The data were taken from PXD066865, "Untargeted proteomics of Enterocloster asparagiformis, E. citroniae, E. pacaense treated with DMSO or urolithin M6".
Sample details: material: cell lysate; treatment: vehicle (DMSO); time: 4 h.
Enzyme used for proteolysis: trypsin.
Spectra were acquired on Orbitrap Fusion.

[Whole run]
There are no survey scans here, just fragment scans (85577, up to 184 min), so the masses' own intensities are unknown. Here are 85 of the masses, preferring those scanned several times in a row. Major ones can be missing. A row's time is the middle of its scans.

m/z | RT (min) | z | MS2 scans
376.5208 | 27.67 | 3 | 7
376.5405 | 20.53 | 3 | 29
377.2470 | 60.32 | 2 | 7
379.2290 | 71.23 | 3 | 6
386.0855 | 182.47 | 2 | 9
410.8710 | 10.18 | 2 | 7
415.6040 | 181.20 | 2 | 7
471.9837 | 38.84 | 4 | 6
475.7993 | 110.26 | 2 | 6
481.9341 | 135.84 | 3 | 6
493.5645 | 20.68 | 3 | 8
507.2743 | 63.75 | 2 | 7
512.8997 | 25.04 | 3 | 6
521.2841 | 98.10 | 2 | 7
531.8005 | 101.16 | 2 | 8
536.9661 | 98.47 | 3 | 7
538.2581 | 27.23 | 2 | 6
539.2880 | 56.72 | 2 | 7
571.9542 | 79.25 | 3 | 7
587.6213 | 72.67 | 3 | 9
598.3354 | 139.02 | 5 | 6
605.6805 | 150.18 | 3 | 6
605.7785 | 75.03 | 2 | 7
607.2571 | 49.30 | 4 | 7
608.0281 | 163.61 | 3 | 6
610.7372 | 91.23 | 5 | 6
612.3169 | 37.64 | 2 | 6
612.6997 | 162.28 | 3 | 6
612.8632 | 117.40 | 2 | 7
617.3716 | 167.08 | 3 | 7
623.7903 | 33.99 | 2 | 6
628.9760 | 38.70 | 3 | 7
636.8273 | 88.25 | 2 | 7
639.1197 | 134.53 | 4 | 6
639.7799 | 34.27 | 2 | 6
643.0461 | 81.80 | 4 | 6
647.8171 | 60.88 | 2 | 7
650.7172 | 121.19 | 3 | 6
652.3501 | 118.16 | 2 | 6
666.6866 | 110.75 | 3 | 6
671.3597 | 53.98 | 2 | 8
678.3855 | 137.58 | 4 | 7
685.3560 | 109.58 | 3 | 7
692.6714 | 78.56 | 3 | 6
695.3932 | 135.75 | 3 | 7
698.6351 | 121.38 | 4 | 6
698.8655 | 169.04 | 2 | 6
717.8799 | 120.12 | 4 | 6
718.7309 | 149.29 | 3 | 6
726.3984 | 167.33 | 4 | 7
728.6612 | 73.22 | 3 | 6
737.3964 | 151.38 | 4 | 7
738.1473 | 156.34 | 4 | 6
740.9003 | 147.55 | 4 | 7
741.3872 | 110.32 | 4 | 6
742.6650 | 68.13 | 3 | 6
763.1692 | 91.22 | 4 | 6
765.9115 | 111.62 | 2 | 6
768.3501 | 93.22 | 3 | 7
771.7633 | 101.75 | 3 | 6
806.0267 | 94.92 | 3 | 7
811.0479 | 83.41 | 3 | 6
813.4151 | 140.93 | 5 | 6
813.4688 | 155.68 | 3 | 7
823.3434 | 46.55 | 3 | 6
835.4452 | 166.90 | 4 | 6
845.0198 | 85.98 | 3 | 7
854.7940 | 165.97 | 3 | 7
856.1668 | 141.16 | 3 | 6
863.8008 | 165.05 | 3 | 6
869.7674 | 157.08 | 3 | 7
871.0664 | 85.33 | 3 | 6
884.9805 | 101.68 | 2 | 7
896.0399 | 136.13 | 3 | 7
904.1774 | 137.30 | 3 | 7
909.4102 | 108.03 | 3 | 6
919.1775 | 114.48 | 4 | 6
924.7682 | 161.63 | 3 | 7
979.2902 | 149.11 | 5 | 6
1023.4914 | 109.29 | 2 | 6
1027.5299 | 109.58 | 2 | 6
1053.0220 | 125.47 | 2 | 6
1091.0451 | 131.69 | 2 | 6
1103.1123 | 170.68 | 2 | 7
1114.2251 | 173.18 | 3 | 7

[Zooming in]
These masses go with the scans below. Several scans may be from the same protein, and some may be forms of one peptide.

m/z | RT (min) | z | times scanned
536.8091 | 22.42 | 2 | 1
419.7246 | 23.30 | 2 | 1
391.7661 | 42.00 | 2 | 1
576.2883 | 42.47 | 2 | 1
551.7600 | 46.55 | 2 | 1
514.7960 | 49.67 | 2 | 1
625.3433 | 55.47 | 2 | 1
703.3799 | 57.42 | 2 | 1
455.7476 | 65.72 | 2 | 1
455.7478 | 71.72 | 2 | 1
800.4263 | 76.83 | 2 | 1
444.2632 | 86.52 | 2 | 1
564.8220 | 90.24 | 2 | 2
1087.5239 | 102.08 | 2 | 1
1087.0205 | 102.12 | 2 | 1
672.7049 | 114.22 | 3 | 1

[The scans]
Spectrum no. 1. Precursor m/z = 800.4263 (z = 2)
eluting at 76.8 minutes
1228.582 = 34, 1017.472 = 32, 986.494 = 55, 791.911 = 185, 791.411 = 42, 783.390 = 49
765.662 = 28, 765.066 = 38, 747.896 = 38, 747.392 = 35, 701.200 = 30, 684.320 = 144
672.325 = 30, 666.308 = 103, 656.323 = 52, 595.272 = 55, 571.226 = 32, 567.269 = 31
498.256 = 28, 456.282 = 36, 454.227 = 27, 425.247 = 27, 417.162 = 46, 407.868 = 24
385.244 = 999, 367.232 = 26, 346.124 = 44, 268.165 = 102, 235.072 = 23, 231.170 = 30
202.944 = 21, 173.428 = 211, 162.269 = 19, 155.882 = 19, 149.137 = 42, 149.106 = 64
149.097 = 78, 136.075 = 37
Match: not identified

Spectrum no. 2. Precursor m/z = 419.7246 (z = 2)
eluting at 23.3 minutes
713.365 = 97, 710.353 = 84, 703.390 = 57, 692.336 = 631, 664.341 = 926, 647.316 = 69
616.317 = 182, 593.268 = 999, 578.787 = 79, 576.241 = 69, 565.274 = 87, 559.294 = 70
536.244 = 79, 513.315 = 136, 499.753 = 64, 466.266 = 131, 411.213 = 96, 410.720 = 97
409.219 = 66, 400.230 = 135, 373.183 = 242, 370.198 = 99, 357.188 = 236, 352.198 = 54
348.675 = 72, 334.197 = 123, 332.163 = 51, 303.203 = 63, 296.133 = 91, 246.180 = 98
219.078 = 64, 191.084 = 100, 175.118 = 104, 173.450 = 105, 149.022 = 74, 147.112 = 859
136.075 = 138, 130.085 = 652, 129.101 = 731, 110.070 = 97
Match: RSEYGVK (prob. 0.99)
Fragment matches:
129.101 y1-18
130.085 y1-17
136.075 imm. Y
147.112 y1
246.180 y2
303.203 y3
373.183 b3
410.720 p-18^2+
411.213 p-17^2+
466.266 y4
536.244 b4
565.274 a5
576.241 b5-17
593.268 b5
664.341 a6
692.336 b6
Further peaks fit a co-eluting peptide: GTHIHPGNNVGR (3+), giving y1 175.118, b3 296.133, b4 409.219, y5 559.294, y6 616.317, y7 713.365

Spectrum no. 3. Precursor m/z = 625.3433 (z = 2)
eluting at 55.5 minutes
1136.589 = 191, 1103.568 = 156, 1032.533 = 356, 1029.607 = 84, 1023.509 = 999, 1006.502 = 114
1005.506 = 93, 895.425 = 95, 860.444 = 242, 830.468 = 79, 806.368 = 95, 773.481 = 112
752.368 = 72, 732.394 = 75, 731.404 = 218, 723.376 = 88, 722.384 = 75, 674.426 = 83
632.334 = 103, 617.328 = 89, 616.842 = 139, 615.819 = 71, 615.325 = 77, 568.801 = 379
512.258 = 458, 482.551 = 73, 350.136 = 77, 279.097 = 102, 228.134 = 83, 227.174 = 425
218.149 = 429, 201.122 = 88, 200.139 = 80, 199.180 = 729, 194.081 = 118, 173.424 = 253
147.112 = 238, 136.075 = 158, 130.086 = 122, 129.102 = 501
Match: ILYEVREEAK (prob. 0.99)
Fragment matches:
129.102 y1-18
130.086 y1-17
136.075 imm. Y
147.112 y1
199.180 a2
200.139 y2-18
201.122 y2-17
218.149 y2
227.174 b2
512.258 y8^2+
568.801 y9^2+
632.334 y5
731.404 y6
860.444 y7
1005.506 y8-18
1006.502 y8-18 isotope
1023.509 y8
1032.533 b8
1103.568 b9
1136.589 y9

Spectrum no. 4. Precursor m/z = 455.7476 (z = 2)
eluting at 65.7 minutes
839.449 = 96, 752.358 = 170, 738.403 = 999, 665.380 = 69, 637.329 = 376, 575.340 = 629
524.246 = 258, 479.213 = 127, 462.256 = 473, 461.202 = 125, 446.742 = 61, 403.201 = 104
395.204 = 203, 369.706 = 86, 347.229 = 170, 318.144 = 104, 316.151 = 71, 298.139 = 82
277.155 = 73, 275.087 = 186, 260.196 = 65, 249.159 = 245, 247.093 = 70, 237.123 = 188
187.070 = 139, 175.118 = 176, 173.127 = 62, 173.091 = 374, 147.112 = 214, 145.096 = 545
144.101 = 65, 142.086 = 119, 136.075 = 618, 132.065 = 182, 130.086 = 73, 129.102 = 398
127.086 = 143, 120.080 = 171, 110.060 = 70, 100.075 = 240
Match: ATYLDSIK (prob. 0.70) or ATYIDSIK (prob. 0.30)
Mass alone cannot separate the I and L versions.
Fragment matches (top candidate):
129.102 y1-18
130.086 y1-17
136.075 imm. Y
145.096 a2
147.112 y1
173.091 b2
249.159 int YL-28
260.196 y2
277.155 int YL
298.139 int LDS-18
316.151 int LDS
318.144 b3-18
347.229 y3
369.706 y6^2+
446.742 p-18^2+
462.256 y4
479.213 int YLDS
575.340 y5
738.403 y6
839.449 y7

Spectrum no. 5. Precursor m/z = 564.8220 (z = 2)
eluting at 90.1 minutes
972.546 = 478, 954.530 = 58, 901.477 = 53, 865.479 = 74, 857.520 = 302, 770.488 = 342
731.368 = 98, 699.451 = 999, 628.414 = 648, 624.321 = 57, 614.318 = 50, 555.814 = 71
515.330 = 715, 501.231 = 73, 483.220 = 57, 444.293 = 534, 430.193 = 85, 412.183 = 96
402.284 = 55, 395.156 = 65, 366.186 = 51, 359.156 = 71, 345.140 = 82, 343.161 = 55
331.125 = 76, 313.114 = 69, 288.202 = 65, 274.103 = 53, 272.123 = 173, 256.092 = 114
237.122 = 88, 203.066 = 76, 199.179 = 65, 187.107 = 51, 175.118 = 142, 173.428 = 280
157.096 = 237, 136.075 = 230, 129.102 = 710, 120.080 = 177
Match: GVDSAALAGVIR (prob. 0.99)
Fragment matches:
129.102 a2
157.096 b2
175.118 y1
203.066 int DS
256.092 int DSA-18
272.123 b3
274.103 int DSA
288.202 y2
345.140 int DSAA
359.156 b4
412.183 b5-18
430.193 b5
444.293 y4
483.220 b6-18
501.231 b6
515.330 y5
555.814 p-18^2+
614.318 b7
628.414 y6
699.451 y7
770.488 y8
857.520 y9
954.530 b11
972.546 y10

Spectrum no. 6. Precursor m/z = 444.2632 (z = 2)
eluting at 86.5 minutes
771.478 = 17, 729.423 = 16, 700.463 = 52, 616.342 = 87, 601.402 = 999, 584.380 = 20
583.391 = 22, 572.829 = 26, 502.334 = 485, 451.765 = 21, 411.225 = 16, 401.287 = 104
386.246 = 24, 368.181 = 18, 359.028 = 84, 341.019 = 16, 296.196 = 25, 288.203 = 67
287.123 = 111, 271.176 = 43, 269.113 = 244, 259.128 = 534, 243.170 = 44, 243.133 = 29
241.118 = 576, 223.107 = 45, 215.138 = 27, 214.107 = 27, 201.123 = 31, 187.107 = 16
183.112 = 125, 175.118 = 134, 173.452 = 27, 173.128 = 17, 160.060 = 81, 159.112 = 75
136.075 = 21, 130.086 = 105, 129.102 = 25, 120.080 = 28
Match: no peptide assigned

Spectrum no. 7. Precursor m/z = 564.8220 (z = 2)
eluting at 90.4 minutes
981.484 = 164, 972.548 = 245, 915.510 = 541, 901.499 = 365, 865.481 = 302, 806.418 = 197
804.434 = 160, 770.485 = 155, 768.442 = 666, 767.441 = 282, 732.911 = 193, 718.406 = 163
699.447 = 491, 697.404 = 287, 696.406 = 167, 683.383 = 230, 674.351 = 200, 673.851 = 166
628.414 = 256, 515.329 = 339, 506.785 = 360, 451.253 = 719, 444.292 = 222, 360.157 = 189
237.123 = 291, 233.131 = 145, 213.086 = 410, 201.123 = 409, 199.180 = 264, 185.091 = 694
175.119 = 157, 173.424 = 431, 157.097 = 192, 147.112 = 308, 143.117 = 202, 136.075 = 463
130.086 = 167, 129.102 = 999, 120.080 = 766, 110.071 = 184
The same precursor as scan 5 and at about the same time. Recurring here: scan 5's b2, y1, y4, y5, y6, y7, y8 and y10.
Match: GVDSAALAGVIR (prob. 0.99)
Fragment matches:
129.102 a2
157.097 b2
175.119 y1
444.292 y4
515.329 y5
628.414 y6
699.447 y7
770.485 y8
972.548 y10

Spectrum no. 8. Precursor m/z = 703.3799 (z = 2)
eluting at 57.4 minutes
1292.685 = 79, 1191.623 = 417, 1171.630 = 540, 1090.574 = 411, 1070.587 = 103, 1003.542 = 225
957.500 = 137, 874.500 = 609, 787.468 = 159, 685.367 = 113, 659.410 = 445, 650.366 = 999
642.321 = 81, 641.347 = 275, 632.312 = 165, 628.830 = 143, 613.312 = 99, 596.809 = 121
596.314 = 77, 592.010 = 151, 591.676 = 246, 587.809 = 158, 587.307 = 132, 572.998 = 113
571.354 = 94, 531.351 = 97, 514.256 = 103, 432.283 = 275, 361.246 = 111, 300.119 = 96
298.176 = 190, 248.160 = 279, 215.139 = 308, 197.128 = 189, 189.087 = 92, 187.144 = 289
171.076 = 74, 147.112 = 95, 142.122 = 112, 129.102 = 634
Match: ITTSESQGAVAITK (prob. 0.99)
Fragment matches:
129.102 y1-18
147.112 y1
171.076 int TS-18
187.144 a2
189.087 int TS
197.128 b2-18
215.139 b2
248.160 y2
298.176 b3-18
361.246 y3
432.283 y4
514.256 b5-18
531.351 y5
587.307 y12-18^2+
587.809 y12-18^2+ isotope
596.314 y12^2+
659.410 y7
787.468 y8
874.500 y9
1003.542 y10
1090.574 y11
1191.623 y12

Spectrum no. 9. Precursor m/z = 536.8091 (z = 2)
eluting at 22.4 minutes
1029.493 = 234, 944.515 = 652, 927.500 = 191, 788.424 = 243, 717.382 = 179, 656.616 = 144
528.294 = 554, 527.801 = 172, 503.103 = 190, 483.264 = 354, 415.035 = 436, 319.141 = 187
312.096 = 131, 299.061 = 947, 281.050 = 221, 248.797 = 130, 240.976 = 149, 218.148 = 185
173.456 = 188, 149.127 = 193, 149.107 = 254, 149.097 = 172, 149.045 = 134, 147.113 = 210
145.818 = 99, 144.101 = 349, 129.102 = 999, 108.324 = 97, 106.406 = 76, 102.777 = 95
Match: KGVAVNQASAK (prob. 0.95)
Fragment matches:
129.102 y1-18
147.113 y1
218.148 y2
527.801 p-18^2+
528.294 p-17^2+
717.382 y7
788.424 y8
944.515 y10

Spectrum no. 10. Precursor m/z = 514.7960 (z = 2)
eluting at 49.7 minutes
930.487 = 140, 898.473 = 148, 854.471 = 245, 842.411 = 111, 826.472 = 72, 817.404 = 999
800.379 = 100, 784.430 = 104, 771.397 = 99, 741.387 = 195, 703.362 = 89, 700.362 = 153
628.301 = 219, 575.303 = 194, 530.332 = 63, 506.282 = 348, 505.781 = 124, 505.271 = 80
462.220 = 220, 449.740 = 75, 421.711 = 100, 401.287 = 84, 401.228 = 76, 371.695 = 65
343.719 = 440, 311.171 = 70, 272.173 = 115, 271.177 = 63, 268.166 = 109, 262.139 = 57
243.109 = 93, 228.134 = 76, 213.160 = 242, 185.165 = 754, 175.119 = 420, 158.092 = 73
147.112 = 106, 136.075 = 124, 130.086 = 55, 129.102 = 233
Match: INDREILR (prob. 0.95)
Fragment matches:
158.092 y1-17
175.119 y1
228.134 b2
271.177 y2-17
343.719 y5^2+
401.228 y6^2+
401.287 y3
449.740 y7-17^2+
506.282 p-17^2+
530.332 y4
628.301 b5
741.387 b6
784.430 y6-17
826.472 a7
854.471 b7
898.473 y7-17

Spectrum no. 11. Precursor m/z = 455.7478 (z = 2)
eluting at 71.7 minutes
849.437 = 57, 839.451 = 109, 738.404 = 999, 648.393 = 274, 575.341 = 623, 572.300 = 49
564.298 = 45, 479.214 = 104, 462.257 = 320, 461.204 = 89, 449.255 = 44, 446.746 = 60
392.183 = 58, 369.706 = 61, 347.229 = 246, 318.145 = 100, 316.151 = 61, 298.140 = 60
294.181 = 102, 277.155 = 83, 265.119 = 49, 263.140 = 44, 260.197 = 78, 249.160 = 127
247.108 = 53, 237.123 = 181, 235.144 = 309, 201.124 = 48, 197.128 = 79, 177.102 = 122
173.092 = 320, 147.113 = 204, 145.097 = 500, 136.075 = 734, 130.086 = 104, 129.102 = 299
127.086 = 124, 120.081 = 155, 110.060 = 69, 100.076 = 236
Match: ATYLDSIK (prob. 0.70) or ATYIDSIK (prob. 0.30)
Mass alone cannot separate the I and L versions.
Fragment matches (top candidate):
129.102 y1-18
130.086 y1-17
136.075 imm. Y
145.097 a2
147.113 y1
173.092 b2
201.124 int SI
237.123 int TY-28
247.108 int TY-18
249.160 int YL-28
260.197 y2
265.119 int TY
277.155 int YL
298.140 int LDS-18
316.151 int LDS
318.145 b3-18
347.229 y3
369.706 y6^2+
392.183 int YLD
446.746 p-18^2+
462.257 y4
479.214 int YLDS
575.341 y5
738.404 y6
839.451 y7

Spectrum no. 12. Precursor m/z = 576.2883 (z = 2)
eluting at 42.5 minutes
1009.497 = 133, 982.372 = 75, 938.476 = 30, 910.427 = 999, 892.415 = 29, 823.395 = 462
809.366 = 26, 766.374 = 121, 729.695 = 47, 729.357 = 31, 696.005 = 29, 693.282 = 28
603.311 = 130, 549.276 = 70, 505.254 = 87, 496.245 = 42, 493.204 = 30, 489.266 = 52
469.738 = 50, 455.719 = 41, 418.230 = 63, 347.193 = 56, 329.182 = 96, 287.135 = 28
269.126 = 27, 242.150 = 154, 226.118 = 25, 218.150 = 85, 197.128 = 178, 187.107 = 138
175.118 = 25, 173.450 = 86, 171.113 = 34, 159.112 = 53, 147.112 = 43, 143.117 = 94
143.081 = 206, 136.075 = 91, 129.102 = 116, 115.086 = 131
Match: AAVSGYNAAEAK (prob. 0.99)
Fragment matches:
115.086 a2
129.102 y1-18
136.075 imm. Y
143.081 b2
143.117 int AV-28
147.112 y1
159.112 int VS-28
171.113 int AV
187.107 int VS
218.150 y2
242.150 b3
329.182 b4
347.193 y3
418.230 y4
455.719 y9^2+
489.266 y5
496.245 y10-18^2+
505.254 y10^2+
603.311 y6
766.374 y7
823.395 y8
892.415 y9-18
910.427 y9
1009.497 y10

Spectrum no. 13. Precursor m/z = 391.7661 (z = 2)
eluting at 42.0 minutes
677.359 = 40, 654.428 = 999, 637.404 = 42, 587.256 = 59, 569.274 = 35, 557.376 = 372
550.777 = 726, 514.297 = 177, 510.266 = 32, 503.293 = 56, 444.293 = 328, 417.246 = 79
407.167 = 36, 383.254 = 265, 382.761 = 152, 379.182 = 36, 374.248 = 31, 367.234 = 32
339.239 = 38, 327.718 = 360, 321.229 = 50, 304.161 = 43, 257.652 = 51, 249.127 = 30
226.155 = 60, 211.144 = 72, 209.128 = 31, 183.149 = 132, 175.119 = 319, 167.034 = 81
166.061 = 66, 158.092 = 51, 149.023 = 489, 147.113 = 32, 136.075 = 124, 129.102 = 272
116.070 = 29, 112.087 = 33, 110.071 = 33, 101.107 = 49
Match: KPLGVLR (prob. 0.99)
Fragment matches:
101.107 a1
112.087 imm. R-17
158.092 y1-17
175.119 y1
183.149 int PL-28
209.128 b2-17
211.144 int PL
226.155 b2
321.229 b3-18
327.718 y6^2+
339.239 b3
367.234 int PLGV
382.761 p-18^2+
383.254 p-17^2+
444.293 y4
557.376 y5
637.404 y6-17
654.428 y6

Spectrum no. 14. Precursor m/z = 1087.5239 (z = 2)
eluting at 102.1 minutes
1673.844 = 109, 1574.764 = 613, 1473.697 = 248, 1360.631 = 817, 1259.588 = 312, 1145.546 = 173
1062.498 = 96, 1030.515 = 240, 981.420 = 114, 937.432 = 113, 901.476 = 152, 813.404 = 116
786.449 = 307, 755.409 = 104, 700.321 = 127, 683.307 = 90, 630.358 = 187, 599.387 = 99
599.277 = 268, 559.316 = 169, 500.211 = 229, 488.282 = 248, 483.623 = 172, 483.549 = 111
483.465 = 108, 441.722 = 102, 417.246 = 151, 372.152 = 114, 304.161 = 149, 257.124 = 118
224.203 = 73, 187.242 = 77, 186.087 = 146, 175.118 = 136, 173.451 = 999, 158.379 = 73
Match: NAADQVTLTNDEDGVAAAIER at M+1 (prob. 0.99)
Fragment matches:
175.118 y1
186.087 b2
257.124 b3
304.161 y2
372.152 b4
417.246 y3
488.282 y4
500.211 b5
559.316 y5
599.277 b6
630.358 y6
683.307 b7-17
700.321 b7
786.449 y8
813.404 b8
901.476 y9
1030.515 y10
1145.546 y11
1259.588 y12
1360.631 y13
1473.697 y14
1574.764 y15
1673.844 y16

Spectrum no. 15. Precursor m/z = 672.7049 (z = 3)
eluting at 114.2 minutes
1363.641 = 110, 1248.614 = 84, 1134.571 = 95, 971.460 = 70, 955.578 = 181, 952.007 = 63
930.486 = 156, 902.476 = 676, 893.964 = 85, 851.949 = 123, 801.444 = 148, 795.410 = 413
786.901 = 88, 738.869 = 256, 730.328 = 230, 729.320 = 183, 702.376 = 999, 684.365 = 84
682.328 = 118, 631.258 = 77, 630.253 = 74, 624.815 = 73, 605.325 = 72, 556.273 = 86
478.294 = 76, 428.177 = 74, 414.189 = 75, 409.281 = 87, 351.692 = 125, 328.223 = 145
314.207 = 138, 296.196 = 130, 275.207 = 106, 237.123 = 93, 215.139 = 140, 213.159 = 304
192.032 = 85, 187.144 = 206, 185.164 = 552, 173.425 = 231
Match: IVTILLDNGFEVPGASDKK (prob. 0.99)
Fragment matches:
185.164 a2
187.144 int TI-28
213.159 b2
215.139 int TI
275.207 y2
296.196 b3-18
314.207 b3
328.223 int TIL
351.692 y7^2+
409.281 b4-18
428.177 int PGASD
556.273 int PGASDK
605.325 y6
624.815 y12^2+
682.328 y13^2+
684.365 y7-18
702.376 y7
738.869 y14^2+
786.901 y15-17^2+
795.410 y15^2+
801.444 y8
851.949 y16^2+
893.964 y17-17^2+
902.476 y17^2+
930.486 y9
952.007 y18^2+
1134.571 y11
1248.614 y12
1363.641 y13

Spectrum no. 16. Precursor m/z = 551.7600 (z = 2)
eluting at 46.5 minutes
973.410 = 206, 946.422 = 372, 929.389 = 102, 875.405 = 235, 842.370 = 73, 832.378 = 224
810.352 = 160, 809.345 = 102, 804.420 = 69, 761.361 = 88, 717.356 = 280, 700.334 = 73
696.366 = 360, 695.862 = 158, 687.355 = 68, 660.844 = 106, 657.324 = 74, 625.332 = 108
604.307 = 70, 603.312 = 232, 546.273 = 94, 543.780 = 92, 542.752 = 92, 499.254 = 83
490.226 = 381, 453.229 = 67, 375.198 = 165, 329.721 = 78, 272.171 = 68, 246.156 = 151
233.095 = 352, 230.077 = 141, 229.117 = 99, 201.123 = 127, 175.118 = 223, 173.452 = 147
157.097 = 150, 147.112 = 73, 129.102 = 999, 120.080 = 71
Match: GVNDNLDEAR (prob. 0.99)
Fragment matches:
129.102 a2
157.097 b2
175.118 y1
201.123 int LD-28
229.117 int LD
230.077 int ND
246.156 y2
375.198 y3
490.226 y4
542.752 p-18^2+
603.312 y5
700.334 y6-17
717.356 y6
832.378 y7
929.389 y8-17
946.422 y8

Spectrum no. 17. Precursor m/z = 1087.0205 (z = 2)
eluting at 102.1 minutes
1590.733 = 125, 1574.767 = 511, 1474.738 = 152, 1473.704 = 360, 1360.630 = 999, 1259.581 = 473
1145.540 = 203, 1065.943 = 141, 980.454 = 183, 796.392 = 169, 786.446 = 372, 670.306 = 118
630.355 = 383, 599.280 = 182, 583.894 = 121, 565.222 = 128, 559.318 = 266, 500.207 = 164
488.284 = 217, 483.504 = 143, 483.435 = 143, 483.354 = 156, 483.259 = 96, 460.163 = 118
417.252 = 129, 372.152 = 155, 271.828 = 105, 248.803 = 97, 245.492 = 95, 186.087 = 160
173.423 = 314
Match: NAADQVTLTNDEDGVAAAIER (prob. 0.99)
Fragment matches:
186.087 b2
372.152 b4
417.252 y3
460.163 int TNDE
488.284 y4
500.207 b5
559.318 y5
599.280 b6
630.355 y6
786.446 y8
796.392 b8-17
1145.540 y11
1259.581 y12
1360.630 y13
1473.704 y14
1574.767 y15

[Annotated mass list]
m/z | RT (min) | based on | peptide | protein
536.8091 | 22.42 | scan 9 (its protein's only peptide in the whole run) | KGVAVNQASAK | VOC domain-containing protein (C0CW12) (rests on one peptide)
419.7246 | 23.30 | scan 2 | RSEYGVK | Homoserine dehydrogenase (C0CVC4)
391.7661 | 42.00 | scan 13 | KPLGVLR | Selenium metabolism protein SsnA (A0ABV2FT07)
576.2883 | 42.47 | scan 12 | AAVSGYNAAEAK | Homoserine dehydrogenase (C0CVC4)
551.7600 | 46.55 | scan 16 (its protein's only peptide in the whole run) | GVNDNLDEAR | rlmN (rests on one peptide)
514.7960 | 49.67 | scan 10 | INDREILR | hisS
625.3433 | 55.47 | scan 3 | ILYEVREEAK | Selenium metabolism protein SsnA (A0ABV2FT07)
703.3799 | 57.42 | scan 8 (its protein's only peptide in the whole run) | ITTSESQGAVAITK | Lipoprotein (C0D8L5) (rests on one peptide)
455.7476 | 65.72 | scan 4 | ATYLDSIK (I or L uncertain) | Selenium metabolism protein SsnA (A0ABV2FT07)
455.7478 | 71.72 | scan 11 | ATYLDSIK (I or L uncertain) | Selenium metabolism protein SsnA (A0ABV2FT07)
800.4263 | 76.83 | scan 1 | unassigned | -
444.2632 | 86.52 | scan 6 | unassigned | -
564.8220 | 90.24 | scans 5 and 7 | GVDSAALAGVIR | hisS
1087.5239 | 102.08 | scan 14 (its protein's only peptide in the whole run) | NAADQVTLTNDEDGVAAAIER at M+1 | Cof-type HAD-IIB family hydrolase (A0ABV1DCN5) (rests on one peptide)
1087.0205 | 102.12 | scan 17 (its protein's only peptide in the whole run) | NAADQVTLTNDEDGVAAAIER | Cof-type HAD-IIB family hydrolase (A0ABV1DCN5) (rests on one peptide)
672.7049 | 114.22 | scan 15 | IVTILLDNGFEVPGASDKK | hisS

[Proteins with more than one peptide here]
- Scans 2 and 12: 2 peptides of Homoserine dehydrogenase (CLOSTASPAR_00927, C0CVC4, [Clostridium] asparagiforme). These scans cover residues 388-406 of its 413 residues.
- Scans 3, 4, 11 and 13: 3 peptides of Selenium metabolism protein SsnA (ABID13_000767, A0ABV2FT07, Enterocloster citroniae). These scans cover residues 112-119, 360-366 and 426-435 of its 443 residues.
- Scans 5, 7, 10 and 15: 3 peptides of Histidine--tRNA ligase (hisS, A0ABV1D508, Enterocloster hominis). These scans cover residues 175-182, 339-357 and 364-375 of its 421 residues.